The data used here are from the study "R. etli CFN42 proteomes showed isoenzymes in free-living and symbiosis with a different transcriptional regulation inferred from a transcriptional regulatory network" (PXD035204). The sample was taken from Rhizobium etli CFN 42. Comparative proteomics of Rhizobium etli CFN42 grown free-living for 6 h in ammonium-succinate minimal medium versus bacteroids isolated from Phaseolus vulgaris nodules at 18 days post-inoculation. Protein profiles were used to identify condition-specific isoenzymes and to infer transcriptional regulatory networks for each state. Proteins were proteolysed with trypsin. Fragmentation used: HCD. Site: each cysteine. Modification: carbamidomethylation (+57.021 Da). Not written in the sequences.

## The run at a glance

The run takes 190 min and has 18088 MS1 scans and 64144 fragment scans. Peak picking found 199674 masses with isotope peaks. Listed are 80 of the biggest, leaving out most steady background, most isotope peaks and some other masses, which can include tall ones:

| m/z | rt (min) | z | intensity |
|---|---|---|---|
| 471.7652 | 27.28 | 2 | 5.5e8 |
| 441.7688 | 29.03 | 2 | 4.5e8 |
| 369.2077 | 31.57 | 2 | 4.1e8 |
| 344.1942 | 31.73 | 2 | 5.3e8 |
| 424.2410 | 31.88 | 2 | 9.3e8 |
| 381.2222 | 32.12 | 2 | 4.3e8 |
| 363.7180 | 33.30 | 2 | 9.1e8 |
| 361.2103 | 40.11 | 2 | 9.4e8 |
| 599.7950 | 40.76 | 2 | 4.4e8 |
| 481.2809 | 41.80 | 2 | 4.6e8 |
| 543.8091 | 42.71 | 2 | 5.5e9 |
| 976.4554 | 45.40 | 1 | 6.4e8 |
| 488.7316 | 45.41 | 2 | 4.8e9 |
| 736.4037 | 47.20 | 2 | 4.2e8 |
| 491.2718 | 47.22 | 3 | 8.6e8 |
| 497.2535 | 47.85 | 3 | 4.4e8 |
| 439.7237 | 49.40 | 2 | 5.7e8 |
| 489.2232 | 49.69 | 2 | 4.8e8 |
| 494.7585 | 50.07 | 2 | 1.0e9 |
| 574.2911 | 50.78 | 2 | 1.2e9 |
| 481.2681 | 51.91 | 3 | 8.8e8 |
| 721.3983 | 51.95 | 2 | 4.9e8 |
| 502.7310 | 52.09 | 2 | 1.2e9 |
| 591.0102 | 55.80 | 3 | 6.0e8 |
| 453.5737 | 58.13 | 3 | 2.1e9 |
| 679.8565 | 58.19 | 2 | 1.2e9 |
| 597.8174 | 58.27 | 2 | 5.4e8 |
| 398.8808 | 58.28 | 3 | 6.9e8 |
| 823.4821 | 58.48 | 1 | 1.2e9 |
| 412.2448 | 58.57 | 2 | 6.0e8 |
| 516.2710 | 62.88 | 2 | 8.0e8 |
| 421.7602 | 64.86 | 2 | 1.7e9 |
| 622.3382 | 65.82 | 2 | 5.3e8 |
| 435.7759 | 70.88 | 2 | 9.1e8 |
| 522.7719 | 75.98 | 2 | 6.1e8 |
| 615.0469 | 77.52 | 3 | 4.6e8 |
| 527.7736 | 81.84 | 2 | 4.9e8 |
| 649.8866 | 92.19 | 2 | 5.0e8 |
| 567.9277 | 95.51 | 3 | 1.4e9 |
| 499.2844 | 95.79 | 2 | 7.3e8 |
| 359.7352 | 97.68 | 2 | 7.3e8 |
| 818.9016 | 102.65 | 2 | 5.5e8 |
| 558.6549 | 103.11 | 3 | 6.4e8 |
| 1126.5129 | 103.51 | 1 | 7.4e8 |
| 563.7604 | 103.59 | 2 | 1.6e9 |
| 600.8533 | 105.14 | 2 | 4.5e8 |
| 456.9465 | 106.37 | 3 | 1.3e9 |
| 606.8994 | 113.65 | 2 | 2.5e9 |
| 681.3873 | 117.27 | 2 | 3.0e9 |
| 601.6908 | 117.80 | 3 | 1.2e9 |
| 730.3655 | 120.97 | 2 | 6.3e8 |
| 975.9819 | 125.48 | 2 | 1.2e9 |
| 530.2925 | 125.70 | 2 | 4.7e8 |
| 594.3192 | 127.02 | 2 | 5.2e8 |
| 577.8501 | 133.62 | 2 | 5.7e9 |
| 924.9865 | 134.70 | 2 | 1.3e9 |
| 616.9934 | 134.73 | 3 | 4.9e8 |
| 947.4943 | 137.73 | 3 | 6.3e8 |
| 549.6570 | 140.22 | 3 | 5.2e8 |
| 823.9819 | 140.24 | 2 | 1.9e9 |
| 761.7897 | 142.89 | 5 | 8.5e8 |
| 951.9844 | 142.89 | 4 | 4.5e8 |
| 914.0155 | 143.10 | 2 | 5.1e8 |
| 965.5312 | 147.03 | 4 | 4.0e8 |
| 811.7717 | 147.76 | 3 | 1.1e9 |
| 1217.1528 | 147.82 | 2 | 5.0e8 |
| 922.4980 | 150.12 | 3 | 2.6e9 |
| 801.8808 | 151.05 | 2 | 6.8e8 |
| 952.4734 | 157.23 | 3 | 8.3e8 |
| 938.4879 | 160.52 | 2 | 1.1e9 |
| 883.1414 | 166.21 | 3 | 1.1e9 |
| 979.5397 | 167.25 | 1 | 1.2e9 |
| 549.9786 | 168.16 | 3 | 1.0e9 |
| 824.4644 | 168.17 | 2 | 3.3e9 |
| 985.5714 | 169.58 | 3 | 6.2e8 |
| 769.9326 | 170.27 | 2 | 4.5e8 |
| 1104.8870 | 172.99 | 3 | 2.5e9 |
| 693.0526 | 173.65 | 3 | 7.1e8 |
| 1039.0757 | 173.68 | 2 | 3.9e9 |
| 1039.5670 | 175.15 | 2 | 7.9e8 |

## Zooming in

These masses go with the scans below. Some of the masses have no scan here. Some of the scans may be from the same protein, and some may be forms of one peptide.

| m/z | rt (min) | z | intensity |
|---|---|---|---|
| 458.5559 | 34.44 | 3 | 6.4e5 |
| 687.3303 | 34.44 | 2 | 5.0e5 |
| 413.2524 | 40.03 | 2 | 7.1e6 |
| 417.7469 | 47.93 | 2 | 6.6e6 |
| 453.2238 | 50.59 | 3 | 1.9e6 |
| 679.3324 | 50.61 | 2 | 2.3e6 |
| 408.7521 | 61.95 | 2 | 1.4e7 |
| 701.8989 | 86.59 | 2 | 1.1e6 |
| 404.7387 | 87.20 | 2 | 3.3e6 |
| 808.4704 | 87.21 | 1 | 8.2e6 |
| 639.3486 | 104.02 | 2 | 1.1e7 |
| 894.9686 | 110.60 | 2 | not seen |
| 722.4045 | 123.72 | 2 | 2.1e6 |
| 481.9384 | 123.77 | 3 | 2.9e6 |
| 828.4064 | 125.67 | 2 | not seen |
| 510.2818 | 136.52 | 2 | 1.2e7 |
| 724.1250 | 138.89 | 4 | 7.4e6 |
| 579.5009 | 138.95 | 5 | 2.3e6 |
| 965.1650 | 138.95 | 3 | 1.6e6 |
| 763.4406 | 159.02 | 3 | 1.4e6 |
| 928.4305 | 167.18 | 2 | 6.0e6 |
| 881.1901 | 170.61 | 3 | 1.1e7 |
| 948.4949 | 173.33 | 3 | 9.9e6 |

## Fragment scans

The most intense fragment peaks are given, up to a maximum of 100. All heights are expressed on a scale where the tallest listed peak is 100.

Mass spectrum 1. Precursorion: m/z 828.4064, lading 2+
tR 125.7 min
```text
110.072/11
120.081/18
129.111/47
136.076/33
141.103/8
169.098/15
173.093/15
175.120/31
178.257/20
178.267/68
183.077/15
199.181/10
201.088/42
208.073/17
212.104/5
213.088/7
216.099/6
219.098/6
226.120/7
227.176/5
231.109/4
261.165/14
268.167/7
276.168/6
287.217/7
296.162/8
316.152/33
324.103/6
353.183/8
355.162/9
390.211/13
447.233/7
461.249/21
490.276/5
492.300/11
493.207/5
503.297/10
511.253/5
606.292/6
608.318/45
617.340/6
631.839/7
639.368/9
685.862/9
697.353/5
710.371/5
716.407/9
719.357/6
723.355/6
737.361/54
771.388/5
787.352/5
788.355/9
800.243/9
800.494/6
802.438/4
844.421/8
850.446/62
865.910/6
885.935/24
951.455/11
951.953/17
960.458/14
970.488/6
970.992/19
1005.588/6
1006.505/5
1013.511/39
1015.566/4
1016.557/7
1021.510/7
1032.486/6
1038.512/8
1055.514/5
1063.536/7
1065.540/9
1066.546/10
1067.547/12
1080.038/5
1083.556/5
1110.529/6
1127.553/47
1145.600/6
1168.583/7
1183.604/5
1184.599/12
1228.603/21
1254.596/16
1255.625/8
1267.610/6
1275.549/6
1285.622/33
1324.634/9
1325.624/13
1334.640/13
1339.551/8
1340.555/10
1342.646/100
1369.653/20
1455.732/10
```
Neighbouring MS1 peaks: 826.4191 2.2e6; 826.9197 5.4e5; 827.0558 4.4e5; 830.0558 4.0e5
Marked peaks: 175.120 y1 | 276.168 y2 | 390.211 y3 | 461.249 y4 | 608.318 y5 | 737.361 y6 | 850.446 y7 | 1013.511 y8 | 1127.553 y9 | 1228.603 y10 | 1285.622 y11 | 1342.646 y12 | 1455.732 y13 | 201.088 b2 | 719.357 y6-H2O | 1110.529 y9-NH3 | 606.292 y10-NH3++ | 1267.610 y11-H2O | 1324.634 y12-H2O | 1325.624 y12-NH3 | 183.077 b2-H2O | 296.162 b3-H2O | 353.183 b4-H2O | 511.253 b6-H2O | 788.355 b8-H2O | 173.093 a2 | 216.099 internal TN | 120.081 F immonium | 136.076 Y immonium
Best hit: EAIGGTNYLEFANTR
Confidence in the match: 0.99
Protein: Hypothetical conserved protein (RHE_PF00199, Q2JZ96)

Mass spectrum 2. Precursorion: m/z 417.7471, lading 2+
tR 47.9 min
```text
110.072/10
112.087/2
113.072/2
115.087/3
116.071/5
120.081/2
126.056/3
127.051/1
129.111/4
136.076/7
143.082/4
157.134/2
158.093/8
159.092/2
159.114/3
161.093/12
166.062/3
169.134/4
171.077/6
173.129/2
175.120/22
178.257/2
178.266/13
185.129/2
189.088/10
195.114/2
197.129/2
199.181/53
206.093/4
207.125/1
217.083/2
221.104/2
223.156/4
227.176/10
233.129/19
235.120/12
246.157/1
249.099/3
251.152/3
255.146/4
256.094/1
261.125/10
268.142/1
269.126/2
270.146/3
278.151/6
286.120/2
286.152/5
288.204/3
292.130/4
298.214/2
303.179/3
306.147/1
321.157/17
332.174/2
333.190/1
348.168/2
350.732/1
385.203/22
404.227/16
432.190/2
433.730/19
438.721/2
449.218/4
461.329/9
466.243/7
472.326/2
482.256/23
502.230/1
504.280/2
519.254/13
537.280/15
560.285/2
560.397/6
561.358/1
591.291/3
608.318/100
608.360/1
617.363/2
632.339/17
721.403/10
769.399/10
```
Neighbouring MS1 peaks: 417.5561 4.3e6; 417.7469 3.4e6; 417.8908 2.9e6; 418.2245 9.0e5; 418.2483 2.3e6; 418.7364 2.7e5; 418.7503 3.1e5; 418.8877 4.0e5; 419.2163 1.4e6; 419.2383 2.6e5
Marked peaks: 175.120 y1 | 303.179 y2 | 466.243 y3 | 537.280 y4 | 608.318 y5 | 721.403 y6 | 227.176 b2 | 298.214 b3 | 158.093 y1-NH3 | 286.152 y2-NH3 | 449.218 y3-NH3 | 591.291 y5-NH3 | 199.181 a2 | 115.087 internal AA-CO | 143.082 internal AA | 157.134 internal IA-CO | 185.129 internal IA | 292.130 internal YQ | 306.147 internal AAY | 112.087 R-NH3 immonium | 136.076 Y immonium
Best hit: LIAAYQR
Confidence in the match: 0.99
Protein: Exopolysaccharide polymerization and/or export protein (pssL, Q2K5A6)
Likely also present: TSVPPHIDAGTR [z=3] - 189.088 b2 | 333.190 y3 | 404.227 y4 | 519.254 y5 | 632.339 y6 | 769.399 y7

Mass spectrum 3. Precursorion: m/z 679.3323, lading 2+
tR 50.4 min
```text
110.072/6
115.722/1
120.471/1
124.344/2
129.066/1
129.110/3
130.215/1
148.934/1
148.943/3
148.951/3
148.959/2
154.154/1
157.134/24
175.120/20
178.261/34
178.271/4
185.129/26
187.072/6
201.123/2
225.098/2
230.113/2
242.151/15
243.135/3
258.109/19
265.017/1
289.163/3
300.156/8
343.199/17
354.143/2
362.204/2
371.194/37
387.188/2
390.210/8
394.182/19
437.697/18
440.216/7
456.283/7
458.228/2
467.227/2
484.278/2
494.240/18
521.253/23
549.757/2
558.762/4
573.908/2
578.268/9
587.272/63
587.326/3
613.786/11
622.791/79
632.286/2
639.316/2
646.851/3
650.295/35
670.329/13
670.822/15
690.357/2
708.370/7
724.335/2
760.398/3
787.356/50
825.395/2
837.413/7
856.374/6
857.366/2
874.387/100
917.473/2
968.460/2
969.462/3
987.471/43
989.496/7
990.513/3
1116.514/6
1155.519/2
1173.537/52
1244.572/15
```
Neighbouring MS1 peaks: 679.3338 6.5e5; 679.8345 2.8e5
Marked peaks: 175.120 y1 | 289.163 y2 | 390.210 y3 | 521.253 y4 | 650.295 y5 | 787.356 y6 | 394.182 y6++ | 874.387 y7 | 437.697 y7++ | 987.471 y8 | 494.240 y8++ | 1116.514 y9 | 558.762 y9++ | 1173.537 y10 | 587.272 y10++ | 1244.572 y11 | 622.791 y11++ | 185.129 b2 | 242.151 b3 | 371.194 b4 | 484.278 b5 | 708.370 b7 | 837.413 b8 | 968.460 b9 | 632.286 y5-H2O | 856.374 y7-H2O | 857.366 y7-NH3 | 969.462 y8-H2O | 549.757 y9-H2O++ | 1155.519 y10-H2O | 578.268 y10-H2O++ | 613.786 y11-H2O++ | 690.357 b7-H2O | 157.134 a2 | 343.199 a4 | 456.283 a5 | 670.329 prec-H2O++ | 670.822 prec-NH3++ | 129.066 internal AG | 187.072 internal GE | 201.123 internal LS | 225.098 internal SH | 243.135 internal EL | 258.109 internal AGE | 300.156 internal GEL | 354.143 internal SHE | 387.188 internal GELS | 467.227 internal ELSH | 110.072 H immonium
Best hit: IAGELSHEMTNR
Confidence in the match: 0.99
Protein: Hypothetical conserved protein (RHE_PF00199, Q2JZ96)

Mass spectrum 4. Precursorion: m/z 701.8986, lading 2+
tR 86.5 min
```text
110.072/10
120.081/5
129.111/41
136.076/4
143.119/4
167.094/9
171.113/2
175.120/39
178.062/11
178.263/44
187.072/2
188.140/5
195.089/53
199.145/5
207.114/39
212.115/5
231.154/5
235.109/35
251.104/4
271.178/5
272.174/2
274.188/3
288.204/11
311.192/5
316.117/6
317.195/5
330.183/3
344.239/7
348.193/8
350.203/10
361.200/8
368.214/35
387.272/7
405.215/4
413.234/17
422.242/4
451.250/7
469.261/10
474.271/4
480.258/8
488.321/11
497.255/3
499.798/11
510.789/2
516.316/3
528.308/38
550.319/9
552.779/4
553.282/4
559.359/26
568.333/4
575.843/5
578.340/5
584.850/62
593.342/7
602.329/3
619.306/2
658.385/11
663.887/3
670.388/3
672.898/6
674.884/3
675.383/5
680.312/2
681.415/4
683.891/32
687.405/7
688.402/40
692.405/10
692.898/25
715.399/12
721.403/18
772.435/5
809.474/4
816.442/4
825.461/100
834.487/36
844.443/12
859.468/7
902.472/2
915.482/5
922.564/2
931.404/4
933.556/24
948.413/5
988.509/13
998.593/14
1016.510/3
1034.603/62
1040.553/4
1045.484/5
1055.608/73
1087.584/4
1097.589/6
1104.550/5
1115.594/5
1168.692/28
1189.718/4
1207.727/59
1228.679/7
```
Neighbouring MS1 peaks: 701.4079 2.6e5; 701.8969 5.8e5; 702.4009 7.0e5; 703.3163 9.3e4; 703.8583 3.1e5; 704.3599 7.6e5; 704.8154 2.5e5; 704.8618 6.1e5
Marked peaks: none made
Best hit: not identified

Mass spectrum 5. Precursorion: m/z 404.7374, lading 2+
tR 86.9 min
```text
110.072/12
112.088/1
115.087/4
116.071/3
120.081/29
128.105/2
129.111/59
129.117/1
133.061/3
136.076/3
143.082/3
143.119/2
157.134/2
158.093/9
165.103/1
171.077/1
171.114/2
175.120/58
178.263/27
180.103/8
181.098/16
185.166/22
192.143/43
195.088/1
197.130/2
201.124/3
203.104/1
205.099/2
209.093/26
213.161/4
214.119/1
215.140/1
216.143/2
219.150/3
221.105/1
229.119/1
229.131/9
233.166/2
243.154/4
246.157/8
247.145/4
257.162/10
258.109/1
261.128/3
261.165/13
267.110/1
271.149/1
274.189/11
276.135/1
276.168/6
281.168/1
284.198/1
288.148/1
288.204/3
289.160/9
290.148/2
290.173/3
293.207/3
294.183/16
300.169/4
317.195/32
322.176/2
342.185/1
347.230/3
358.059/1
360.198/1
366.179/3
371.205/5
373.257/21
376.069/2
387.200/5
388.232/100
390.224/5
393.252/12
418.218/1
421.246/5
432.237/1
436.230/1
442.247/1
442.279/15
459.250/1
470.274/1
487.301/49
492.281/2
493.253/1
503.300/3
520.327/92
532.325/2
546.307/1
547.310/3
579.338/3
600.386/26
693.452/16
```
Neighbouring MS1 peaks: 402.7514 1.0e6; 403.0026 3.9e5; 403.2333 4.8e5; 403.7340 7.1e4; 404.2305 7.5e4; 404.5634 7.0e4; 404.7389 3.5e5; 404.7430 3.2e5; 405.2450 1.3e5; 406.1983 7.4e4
Marked peaks: 175.120 y1 | 246.157 y2 | 317.195 y3 | 388.232 y4 | 487.301 y5 | 600.386 y6 | 209.093 b2 | 322.176 b3 | 421.246 b4 | 492.281 b5 | 158.093 y1-NH3 | 229.131 y2-NH3 | 300.169 y3-NH3 | 371.205 y4-NH3 | 470.274 y5-NH3 | 181.098 a2 | 294.183 a3 | 393.252 a4 | 115.087 internal AA-CO | 143.082 internal AA | 143.119 internal VA-CO | 171.114 internal VA | 185.166 internal IV-CO | 213.161 internal IV | 214.119 internal AAA | 284.198 internal IVA | 112.088 R-NH3 immonium
Best hit: [-17.0265]-QPIVAAAR
Confidence in the match: 0.99
Protein: Small ribosomal subunit protein uS9 (rpsI, Q2K9W4)

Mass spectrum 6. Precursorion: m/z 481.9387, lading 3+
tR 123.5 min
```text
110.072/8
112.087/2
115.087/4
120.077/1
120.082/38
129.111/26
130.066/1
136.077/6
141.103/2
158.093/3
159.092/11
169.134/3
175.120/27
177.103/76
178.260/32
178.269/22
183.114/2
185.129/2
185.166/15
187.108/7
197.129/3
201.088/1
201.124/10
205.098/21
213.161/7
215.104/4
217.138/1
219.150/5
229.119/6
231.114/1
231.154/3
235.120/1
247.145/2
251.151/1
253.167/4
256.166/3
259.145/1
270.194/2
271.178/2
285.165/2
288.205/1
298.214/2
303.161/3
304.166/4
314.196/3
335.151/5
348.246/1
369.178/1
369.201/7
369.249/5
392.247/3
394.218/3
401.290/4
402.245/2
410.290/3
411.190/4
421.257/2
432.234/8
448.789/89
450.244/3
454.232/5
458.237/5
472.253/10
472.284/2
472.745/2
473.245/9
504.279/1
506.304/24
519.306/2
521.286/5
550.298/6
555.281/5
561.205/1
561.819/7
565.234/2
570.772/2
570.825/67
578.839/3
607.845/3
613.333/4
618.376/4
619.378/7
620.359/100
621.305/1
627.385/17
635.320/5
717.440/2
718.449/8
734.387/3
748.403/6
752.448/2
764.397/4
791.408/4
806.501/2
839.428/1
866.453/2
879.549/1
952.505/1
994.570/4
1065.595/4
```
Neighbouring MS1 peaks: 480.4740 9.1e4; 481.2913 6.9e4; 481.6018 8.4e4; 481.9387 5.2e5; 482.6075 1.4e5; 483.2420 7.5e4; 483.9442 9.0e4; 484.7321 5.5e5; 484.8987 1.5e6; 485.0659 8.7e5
Marked peaks: 175.120 y1 | 288.205 y2 | 401.290 y3 | 627.385 y5 | 314.196 y5++ | 392.247 y6++ | 448.789 y7++ | 506.304 y8++ | 570.825 y9++ | 620.359 y10++ | 205.098 b2 | 304.166 b3 | 158.093 y1-NH3 | 270.194 y2-H2O | 271.178 y2-NH3 | 879.549 y7-NH3 | 994.570 y8-NH3 | 561.819 y9-H2O++ | 177.103 a2 | 201.124 internal VE-CO | 219.150 internal FV-CO | 229.119 internal VE | 247.145 internal FV | 112.087 R-NH3 immonium | 120.082 F immonium
Best hit: GFVEDLRPEIIR
Confidence in the match: 0.99
Protein: Hypothetical conserved protein (RHE_PF00199, Q2JZ96)

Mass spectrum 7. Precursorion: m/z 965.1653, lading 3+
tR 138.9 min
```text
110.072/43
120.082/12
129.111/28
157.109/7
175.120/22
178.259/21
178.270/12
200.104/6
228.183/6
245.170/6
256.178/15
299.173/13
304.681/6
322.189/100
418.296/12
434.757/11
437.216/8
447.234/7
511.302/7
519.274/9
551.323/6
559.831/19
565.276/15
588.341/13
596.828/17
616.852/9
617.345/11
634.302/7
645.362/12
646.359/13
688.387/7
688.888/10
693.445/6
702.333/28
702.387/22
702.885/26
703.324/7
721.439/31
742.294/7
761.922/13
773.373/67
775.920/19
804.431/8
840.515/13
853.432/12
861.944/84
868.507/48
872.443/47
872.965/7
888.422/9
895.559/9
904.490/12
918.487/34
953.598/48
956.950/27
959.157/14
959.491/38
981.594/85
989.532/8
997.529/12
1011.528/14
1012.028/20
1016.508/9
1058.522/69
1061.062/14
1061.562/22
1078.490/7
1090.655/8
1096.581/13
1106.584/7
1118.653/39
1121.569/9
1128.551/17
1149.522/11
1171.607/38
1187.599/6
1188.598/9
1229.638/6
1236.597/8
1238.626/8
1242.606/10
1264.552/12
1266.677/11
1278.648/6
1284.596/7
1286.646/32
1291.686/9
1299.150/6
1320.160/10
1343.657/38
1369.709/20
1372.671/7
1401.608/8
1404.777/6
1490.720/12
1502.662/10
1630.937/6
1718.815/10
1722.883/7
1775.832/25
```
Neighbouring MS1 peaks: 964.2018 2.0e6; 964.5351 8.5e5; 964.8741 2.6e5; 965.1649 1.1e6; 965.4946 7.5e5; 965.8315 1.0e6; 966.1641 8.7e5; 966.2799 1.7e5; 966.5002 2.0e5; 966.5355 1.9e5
Marked peaks: 175.120 y1 | 322.189 y2 | 437.216 y3 | 565.276 y4 | 702.333 y5 | 773.373 y6 | 872.443 y7 | 1058.522 y8 | 1171.607 y9 | 1286.646 y10 | 1343.657 y11 | 1490.720 y12 | 1718.815 y15 | 1775.832 y16 | 888.422 y16++ | 956.950 y17++ | 256.178 b2 | 511.302 b5 | 304.681 b6++ | 721.439 b7 | 868.507 b8 | 434.757 b8++ | 981.594 b9 | 1118.653 b10 | 559.831 b10++ | 588.341 b11++ | 616.852 b12++ | 645.362 b13++ | 702.387 b14++ | 775.920 b15++ | 804.431 b16++ | 1722.883 b17 | 861.944 b17++ | 918.487 b18++ | 1011.528 b19++ | 1061.062 b20++ | 1096.581 b21++ | 157.109 y1-H2O | 853.432 b17-NH3++ | 228.183 a2 | 693.445 a7 | 840.515 a8 | 953.598 a9 | 1090.655 a10 | 959.157 prec-H2O+++ | 959.491 prec-NH3+++ | 110.072 H immonium | 120.082 F immonium | 702.885 b14++ 13C | 1012.028 b19++ 13C | 1061.562 b20++ 13C
Best hit: RVPTGPIFIHGGGNFGDIWVAHQDFR
Confidence in the match: 0.99
Protein: Exopolysaccharide polymerization protein (pssK, Q2K5A5)

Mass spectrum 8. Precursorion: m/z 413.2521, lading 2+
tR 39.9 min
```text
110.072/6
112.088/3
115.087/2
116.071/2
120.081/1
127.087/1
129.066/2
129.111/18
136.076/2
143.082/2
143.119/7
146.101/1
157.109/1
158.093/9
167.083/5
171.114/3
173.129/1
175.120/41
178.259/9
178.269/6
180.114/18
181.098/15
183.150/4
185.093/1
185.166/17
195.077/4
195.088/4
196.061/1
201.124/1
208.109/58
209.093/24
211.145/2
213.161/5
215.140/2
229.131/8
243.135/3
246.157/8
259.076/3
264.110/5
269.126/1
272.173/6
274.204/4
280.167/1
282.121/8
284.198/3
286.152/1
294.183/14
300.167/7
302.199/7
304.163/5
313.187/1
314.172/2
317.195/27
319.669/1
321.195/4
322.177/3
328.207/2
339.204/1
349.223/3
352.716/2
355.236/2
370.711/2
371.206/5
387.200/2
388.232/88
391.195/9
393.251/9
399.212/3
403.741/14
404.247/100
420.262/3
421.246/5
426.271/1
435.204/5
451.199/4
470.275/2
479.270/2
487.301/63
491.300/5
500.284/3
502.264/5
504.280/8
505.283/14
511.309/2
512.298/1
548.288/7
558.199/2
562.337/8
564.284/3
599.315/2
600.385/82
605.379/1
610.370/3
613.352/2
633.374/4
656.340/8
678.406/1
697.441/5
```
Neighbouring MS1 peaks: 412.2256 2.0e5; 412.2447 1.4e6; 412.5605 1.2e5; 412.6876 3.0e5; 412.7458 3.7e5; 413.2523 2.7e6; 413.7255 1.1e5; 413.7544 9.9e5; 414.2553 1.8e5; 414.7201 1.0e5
Compared with scan 5, the neutral mass is about 17.03 Da heavier. Recurring here: that scan's y1, y2, y3, y4, y5 and y6. Moved by the same mass: that scan's b3 to 339.204.
Marked peaks: 175.120 y1 | 246.157 y2 | 317.195 y3 | 388.232 y4 | 487.301 y5 | 600.385 y6 | 697.441 y7 | 349.223 y7++ | 339.204 b3 | 157.109 y1-H2O | 158.093 y1-NH3 | 229.131 y2-NH3 | 300.167 y3-NH3 | 371.206 y4-NH3 | 470.275 y5-NH3 | 208.109 b2-H2O | 209.093 b2-NH3 | 321.195 b3-H2O | 322.177 b3-NH3 | 420.262 b4-H2O | 421.246 b4-NH3 | 491.300 b5-H2O | 562.337 b6-H2O | 633.374 b7-H2O | 404.247 prec-H2O++ | 115.087 internal AA-CO | 143.082 internal AA | 143.119 internal VA-CO | 171.114 internal VA | 183.150 internal PI-CO | 185.166 internal IV-CO | 211.145 internal PI | 213.161 internal IV | 284.198 internal IVA | 313.187 internal VAAA | 355.236 internal IVAA | 112.088 R-NH3 immonium
Best hit: QPIVAAAR
Confidence in the match: 0.99
Protein: Small ribosomal subunit protein uS9 (rpsI, Q2K9W4)

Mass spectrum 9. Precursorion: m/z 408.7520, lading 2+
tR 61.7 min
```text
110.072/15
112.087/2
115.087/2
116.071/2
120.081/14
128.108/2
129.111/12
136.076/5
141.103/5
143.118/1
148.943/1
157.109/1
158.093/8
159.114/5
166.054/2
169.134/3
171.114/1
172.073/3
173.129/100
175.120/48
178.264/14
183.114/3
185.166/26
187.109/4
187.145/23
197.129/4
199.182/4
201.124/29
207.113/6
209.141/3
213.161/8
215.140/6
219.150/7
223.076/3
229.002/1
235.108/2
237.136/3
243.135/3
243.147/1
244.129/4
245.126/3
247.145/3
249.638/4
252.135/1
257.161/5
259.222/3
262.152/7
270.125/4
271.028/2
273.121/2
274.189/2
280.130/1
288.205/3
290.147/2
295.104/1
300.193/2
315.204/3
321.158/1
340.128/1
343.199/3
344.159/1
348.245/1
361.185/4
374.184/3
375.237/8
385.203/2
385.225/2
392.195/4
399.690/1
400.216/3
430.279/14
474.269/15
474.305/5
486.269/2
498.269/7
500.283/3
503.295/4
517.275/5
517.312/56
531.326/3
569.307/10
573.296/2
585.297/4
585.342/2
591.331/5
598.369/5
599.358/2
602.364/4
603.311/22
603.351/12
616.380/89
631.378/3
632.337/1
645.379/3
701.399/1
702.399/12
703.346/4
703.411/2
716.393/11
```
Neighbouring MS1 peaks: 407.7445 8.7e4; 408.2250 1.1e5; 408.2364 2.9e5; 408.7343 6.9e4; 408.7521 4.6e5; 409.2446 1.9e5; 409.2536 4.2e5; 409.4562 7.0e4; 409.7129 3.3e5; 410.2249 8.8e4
Marked peaks: 175.120 y1 | 274.189 y2 | 430.279 y4 | 517.312 y5 | 616.380 y6 | 201.124 b2 | 300.193 b3 | 157.109 y1-H2O | 158.093 y1-NH3 | 257.161 y2-NH3 | 500.283 y5-NH3 | 598.369 y6-H2O | 599.358 y6-NH3 | 183.114 b2-H2O | 173.129 a2 | 159.114 internal VS-CO | 185.166 internal IV-CO | 187.109 internal VS | 213.161 internal IV | 244.129 internal VSG | 343.199 internal VSGV | 112.087 R-NH3 immonium
Best hit: SIVSGVVR
Confidence in the match: 0.70
Protein: Transcription antitermination protein NusB (nusB, Q2KA07), if the peptide is right

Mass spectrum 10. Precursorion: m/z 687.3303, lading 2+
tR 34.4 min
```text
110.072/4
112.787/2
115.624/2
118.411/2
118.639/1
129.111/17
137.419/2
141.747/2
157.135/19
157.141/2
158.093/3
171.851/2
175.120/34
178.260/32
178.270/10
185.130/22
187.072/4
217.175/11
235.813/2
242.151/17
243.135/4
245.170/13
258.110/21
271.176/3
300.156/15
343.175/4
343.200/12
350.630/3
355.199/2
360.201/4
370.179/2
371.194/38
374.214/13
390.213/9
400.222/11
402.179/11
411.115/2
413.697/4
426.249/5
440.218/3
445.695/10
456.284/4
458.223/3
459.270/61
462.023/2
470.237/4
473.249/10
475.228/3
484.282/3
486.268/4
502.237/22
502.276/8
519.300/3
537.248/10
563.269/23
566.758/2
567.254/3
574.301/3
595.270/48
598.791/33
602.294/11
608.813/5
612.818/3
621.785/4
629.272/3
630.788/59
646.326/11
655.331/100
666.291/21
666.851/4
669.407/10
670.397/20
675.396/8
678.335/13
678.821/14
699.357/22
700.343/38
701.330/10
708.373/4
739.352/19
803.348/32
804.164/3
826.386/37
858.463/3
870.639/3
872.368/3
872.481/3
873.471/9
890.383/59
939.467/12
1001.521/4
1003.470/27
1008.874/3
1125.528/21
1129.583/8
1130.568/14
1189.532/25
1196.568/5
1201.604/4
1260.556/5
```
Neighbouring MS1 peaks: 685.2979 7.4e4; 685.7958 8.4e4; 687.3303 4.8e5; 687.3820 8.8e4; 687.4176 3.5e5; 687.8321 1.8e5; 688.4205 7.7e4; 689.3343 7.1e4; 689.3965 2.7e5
Compared with scan 3, the neutral mass is about 16.00 Da heavier. The peaks in common include scan 3's b2, b3, b4, b5, b7, y1 and y3. Shifted by that mass, divided by the ion's charge: that scan's y4 to 537.248, y5 to 666.291, y6 to 803.348, y6++ to 402.179, y7 to 890.383.
Marked peaks: 175.120 y1 | 390.213 y3 | 537.248 y4 | 666.291 y5 | 803.348 y6 | 402.179 y6++ | 890.383 y7 | 445.695 y7++ | 1003.470 y8 | 502.237 y8++ | 566.758 y9++ | 1189.532 y10 | 595.270 y10++ | 630.788 y11++ | 185.130 b2 | 242.151 b3 | 371.194 b4 | 484.282 b5 | 708.373 b7 | 158.093 y1-NH3 | 473.249 y4-CH4SO | 602.294 y5-CH4SO | 739.352 y6-CH4SO | 370.179 y6-CH4SO++ | 826.386 y7-CH4SO | 872.368 y7-H2O | 413.697 y7-CH4SO++ | 939.467 y8-CH4SO | 470.237 y8-CH4SO++ | 1125.528 y10-CH4SO | 563.269 y10-CH4SO++ | 1196.568 y11-CH4SO | 598.791 y11-CH4SO++ | 621.785 y11-H2O++ | 157.135 a2 | 343.200 a4 | 456.284 a5 | 655.331 prec-CH4SO++ | 678.821 prec-NH3++ | 187.072 internal GE | 243.135 internal EL | 258.110 internal AGE | 300.156 internal GEL | 110.072 H immonium | 567.254 y9++ 13C
Best hit: IAGELSHEM[+15.9949]TNR
Confidence in the match: 0.99
Protein: Hypothetical conserved protein (RHE_PF00199, Q2JZ96)

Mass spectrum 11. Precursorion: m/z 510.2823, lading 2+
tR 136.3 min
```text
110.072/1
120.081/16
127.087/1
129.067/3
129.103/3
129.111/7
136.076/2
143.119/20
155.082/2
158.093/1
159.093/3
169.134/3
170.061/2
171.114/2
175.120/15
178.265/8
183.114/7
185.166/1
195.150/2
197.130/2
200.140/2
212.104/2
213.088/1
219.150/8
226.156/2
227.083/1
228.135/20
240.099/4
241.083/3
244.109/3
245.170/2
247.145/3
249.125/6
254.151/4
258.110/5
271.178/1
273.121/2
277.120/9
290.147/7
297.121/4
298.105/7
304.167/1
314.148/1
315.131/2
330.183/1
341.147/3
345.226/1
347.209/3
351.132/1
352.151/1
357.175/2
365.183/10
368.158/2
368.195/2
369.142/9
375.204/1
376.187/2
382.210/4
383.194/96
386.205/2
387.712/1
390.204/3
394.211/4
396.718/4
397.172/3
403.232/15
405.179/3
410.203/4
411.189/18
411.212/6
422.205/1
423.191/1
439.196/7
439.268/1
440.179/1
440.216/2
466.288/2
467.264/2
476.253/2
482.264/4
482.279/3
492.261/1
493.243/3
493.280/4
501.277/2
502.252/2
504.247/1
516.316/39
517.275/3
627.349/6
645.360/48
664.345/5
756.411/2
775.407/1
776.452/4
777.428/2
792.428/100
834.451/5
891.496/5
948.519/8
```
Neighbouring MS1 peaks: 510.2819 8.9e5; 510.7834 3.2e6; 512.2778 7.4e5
Marked peaks: 175.120 y1 | 290.147 y2 | 403.232 y3 | 516.316 y4 | 645.360 y5 | 792.428 y6 | 396.718 y6++ | 891.496 y7 | 948.519 y8 | 129.067 b2 | 228.135 b3 | 375.204 b4 | 504.247 b5 | 158.093 y1-NH3 | 273.121 y2-NH3 | 386.205 y3-NH3 | 627.349 y5-H2O | 775.407 y6-NH3 | 387.712 y6-H2O++ | 200.140 a3 | 347.209 a4 | 476.253 a5 | 501.277 prec-H2O++ | 219.150 internal VF-CO | 247.145 internal VF | 249.125 internal FE-CO | 277.120 internal FE | 304.167 internal GVF | 376.187 internal VFE | 390.204 internal FEL | 120.081 F immonium
Best hit: AGVFELLDR
Confidence in the match: 0.99
Protein: Transcription antitermination protein NusB (nusB, Q2KA07)

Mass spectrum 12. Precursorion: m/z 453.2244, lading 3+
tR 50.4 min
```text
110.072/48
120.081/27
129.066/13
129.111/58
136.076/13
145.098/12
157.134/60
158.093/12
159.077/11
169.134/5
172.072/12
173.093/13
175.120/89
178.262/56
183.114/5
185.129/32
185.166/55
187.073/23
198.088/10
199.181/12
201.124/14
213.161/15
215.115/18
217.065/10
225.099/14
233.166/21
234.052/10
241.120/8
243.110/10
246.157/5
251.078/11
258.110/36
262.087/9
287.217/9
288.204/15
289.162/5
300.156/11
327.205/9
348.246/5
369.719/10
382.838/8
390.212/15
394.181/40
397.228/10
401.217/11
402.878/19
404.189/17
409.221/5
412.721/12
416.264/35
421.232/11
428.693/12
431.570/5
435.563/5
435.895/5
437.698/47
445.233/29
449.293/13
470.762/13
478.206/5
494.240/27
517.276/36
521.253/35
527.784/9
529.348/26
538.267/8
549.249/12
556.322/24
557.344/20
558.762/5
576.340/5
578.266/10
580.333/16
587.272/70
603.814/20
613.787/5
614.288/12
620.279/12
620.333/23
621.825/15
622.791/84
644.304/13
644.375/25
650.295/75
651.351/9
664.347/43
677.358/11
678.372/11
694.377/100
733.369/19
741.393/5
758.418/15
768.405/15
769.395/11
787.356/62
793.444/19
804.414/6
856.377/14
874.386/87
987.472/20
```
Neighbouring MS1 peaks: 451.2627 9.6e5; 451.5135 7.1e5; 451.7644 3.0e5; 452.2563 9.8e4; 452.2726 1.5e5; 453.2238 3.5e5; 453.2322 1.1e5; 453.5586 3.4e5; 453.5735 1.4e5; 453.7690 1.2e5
Same neutral mass as scan 3, at another charge and at about the same time. The peaks in common include that scan's y6++, y7, y7++, y8, y8++, y9++, y10++ and y11++.
Marked peaks: 175.120 y1 | 289.162 y2 | 390.212 y3 | 521.253 y4 | 650.295 y5 | 787.356 y6 | 394.181 y6++ | 874.386 y7 | 437.698 y7++ | 987.472 y8 | 494.240 y8++ | 558.762 y9++ | 587.272 y10++ | 622.791 y11++ | 185.129 b2 | 158.093 y1-NH3 | 856.377 y7-H2O | 428.693 y7-H2O++ | 578.266 y10-H2O++ | 613.787 y11-H2O++ | 157.134 a2 | 258.110 internal AGE | 300.156 internal GEL | 110.072 H immonium
Best hit: IAGELSHEMTNR
Confidence in the match: 0.99
Protein: Hypothetical conserved protein (RHE_PF00199, Q2JZ96)

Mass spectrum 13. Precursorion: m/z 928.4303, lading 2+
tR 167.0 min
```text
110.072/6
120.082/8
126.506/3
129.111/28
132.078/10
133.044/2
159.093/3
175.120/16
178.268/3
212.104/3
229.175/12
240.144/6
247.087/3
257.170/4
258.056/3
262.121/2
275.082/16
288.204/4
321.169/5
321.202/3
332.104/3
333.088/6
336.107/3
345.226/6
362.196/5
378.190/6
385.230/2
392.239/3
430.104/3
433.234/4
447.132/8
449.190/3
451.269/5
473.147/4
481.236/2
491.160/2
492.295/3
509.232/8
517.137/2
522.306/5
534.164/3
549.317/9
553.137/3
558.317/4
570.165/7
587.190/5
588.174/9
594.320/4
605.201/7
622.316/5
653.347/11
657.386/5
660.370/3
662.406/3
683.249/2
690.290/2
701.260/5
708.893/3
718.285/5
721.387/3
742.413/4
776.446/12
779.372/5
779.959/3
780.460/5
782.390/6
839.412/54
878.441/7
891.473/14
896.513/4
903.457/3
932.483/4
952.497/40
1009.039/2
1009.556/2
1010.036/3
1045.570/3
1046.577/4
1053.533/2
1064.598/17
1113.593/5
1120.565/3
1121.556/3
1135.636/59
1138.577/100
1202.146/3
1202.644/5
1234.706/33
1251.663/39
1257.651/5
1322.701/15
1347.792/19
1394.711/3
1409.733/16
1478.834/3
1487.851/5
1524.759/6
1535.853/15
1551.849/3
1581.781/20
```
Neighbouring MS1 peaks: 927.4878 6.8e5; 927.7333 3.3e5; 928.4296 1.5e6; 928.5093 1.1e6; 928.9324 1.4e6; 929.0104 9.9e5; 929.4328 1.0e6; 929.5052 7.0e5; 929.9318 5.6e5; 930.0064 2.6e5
Marked peaks: 175.120 y1 | 288.204 y2 | 451.269 y3 | 522.306 y4 | 653.347 y5 | 782.390 y6 | 839.412 y7 | 952.497 y8 | 1138.577 y9 | 1251.663 y10 | 1322.701 y11 | 1409.733 y12 | 1524.759 y13 | 1581.781 y14 | 275.082 b2 | 332.104 b3 | 447.132 b4 | 534.164 b5 | 605.201 b6 | 718.285 b7 | 1120.565 y9-H2O | 1121.556 y9-NH3 | 258.056 b2-NH3 | 430.104 b4-NH3 | 517.137 b5-NH3 | 587.190 b6-H2O | 588.174 b6-NH3 | 701.260 b7-NH3 | 247.087 a2 | 690.290 a7 | 333.088 internal CGD | 133.044 C(cam) immonium | 159.093 W immonium
Best hit: NCGDSAIWLGEMAYLR
Confidence in the match: 0.99
Protein: Exopolysaccharide polymerization protein (pssK, Q2K5A5)

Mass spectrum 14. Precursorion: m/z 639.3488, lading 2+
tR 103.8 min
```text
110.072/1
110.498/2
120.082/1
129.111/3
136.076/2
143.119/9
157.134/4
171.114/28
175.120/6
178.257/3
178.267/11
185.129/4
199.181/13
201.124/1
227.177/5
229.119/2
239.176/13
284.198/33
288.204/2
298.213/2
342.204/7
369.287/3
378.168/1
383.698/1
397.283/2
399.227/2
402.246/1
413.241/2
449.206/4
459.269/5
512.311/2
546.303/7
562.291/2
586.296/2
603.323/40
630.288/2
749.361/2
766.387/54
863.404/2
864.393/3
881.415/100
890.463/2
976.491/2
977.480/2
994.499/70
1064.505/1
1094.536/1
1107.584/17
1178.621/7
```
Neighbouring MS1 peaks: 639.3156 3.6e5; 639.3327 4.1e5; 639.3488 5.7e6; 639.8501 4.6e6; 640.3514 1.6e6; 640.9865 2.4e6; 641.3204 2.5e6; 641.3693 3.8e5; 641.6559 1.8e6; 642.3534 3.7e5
Marked peaks: 175.120 y1 | 288.204 y2 | 402.246 y3 | 459.269 y4 | 546.303 y5 | 603.323 y6 | 766.387 y7 | 383.698 y7++ | 881.415 y8 | 994.499 y9 | 1107.584 y10 | 1178.621 y11 | 171.114 b2 | 284.198 b3 | 397.283 b4 | 512.311 b5 | 586.296 y6-NH3 | 749.361 y7-NH3 | 863.404 y8-H2O | 864.393 y8-NH3 | 976.491 y9-H2O | 977.480 y9-NH3 | 143.119 a2 | 369.287 a4 | 157.134 internal AI-CO | 185.129 internal AI | 199.181 internal II-CO | 201.124 internal ID-CO | 227.177 internal II | 229.119 internal ID | 298.213 internal AII | 342.204 internal IID | 413.241 internal AIID | 449.206 internal IDYG | 136.076 Y immonium
Best hit: VAIIDYGSGNLR
Confidence in the match: 0.99
Protein: Imidazole glycerol phosphate synthase subunit HisH (hisH, Q2KE58)

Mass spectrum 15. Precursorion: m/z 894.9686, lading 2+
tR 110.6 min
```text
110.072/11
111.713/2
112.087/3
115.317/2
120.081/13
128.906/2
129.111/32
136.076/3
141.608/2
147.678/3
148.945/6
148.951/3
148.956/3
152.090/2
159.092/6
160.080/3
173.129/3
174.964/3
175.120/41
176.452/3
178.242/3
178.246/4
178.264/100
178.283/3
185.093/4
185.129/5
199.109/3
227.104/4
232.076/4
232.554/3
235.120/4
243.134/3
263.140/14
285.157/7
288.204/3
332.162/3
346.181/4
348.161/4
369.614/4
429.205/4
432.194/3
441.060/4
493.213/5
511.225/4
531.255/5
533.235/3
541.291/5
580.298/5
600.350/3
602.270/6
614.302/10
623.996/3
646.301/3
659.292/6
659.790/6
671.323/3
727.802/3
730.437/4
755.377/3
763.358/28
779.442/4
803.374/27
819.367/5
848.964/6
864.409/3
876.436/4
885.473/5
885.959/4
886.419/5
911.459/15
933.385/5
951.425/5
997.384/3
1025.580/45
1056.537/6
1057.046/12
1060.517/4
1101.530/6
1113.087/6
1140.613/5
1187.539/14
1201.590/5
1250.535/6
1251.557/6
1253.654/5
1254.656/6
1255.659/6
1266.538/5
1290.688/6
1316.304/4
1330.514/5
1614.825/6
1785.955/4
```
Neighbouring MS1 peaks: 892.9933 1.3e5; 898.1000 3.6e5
Marked peaks: none made
Best hit: no peptide assigned

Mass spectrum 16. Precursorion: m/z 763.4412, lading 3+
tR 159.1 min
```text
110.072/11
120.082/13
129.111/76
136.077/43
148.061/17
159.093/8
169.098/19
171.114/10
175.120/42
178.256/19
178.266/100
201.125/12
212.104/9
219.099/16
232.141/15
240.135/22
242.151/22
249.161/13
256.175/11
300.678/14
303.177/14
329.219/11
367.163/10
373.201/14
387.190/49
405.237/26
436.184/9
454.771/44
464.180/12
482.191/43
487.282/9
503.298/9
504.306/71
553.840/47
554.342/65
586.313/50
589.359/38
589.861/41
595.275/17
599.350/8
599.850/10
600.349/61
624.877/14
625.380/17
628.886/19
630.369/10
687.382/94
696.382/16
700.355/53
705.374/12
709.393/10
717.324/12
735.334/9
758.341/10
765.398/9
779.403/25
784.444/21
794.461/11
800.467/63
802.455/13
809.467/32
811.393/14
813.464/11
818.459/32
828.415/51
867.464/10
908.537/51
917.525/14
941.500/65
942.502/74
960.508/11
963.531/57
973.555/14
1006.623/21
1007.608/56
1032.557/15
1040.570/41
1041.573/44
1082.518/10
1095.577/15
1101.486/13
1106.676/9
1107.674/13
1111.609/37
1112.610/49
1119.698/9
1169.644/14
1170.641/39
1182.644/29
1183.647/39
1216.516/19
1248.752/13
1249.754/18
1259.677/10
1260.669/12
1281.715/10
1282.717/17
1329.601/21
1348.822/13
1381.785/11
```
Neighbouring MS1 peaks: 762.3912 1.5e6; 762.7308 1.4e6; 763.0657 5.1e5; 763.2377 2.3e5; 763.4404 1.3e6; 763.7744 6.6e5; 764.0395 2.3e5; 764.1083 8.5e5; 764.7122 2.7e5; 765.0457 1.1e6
Marked peaks: 175.120 y1 | 232.141 y2 | 303.177 y3 | 586.313 y5 | 700.355 y6 | 828.415 y7 | 941.500 y8 | 1040.570 y9 | 1111.609 y10 | 1182.644 y11 | 1281.715 y12 | 696.382 b7 | 809.467 b8 | 405.237 b8++ | 908.537 b9 | 454.771 b9++ | 1007.608 b10 | 504.306 b10++ | 1106.676 b11 | 553.840 b11++ | 589.359 b12++ | 1248.752 b13 | 624.877 b13++ | 811.393 y7-NH3 | 212.104 b3-H2O | 242.151 internal VAA | 159.093 W immonium | 589.861 b12++ 13C | 625.380 b13++ 13C | 942.502 y8 13C | 1041.573 y9 13C | 1112.610 y10 13C | 1183.647 y11 13C | 1249.754 b13 13C
Best hit: AASRPVNIVVVAAVIQNPWAGR
Confidence in the match: 0.99
Protein: Hypothetical conserved protein (RHE_PF00199, Q2JZ96)

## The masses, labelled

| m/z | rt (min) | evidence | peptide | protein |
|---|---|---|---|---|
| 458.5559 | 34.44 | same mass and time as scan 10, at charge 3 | IAGELSHEM[+15.9949]TNR | Hypothetical conserved protein (Q2JZ96) |
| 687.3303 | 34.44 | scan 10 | IAGELSHEM[+15.9949]TNR | Hypothetical conserved protein (Q2JZ96) |
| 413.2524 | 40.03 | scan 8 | QPIVAAAR | rpsI |
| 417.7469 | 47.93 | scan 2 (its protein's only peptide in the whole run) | LIAAYQR | pssL (rests on one peptide) |
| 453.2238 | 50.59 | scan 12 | IAGELSHEMTNR | Hypothetical conserved protein (Q2JZ96) |
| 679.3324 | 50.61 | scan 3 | IAGELSHEMTNR | Hypothetical conserved protein (Q2JZ96) |
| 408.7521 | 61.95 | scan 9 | SIVSGVVR (uncertain) | nusB, if the peptide is right |
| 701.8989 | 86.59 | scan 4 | unknown | - |
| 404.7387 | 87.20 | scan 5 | [-17.0265]-QPIVAAAR | rpsI |
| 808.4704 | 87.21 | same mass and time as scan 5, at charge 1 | [-17.0265]-QPIVAAAR | rpsI |
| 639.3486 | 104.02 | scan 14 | VAIIDYGSGNLR | hisH |
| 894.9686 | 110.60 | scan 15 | unknown | - |
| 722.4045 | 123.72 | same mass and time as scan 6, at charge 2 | GFVEDLRPEIIR | Hypothetical conserved protein (Q2JZ96) |
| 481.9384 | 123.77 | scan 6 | GFVEDLRPEIIR | Hypothetical conserved protein (Q2JZ96) |
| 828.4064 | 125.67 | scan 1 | EAIGGTNYLEFANTR | Hypothetical conserved protein (Q2JZ96) |
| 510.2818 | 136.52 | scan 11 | AGVFELLDR | nusB |
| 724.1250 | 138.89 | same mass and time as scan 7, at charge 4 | RVPTGPIFIHGGGNFGDIWVAHQDFR | pssK |
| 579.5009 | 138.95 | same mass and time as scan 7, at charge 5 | RVPTGPIFIHGGGNFGDIWVAHQDFR | pssK |
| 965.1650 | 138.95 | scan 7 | RVPTGPIFIHGGGNFGDIWVAHQDFR | pssK |
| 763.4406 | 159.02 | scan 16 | AASRPVNIVVVAAVIQNPWAGR | Hypothetical conserved protein (Q2JZ96) |
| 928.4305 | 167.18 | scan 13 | NCGDSAIWLGEMAYLR | pssK |
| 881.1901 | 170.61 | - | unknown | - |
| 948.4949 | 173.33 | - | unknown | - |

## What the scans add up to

- Scans 1, 3, 6, 10, 12 and 16: 4 peptides of Hypothetical conserved protein (RHE_PF00199, Q2JZ96). These scans cover residues 22-67 and 110-124 of its 200 residues.
- Scans 7 and 13: 2 peptides of Exopolysaccharide polymerization protein (pssK, Q2K5A5). These scans cover residues 41-56 and 80-105 of its 343 residues.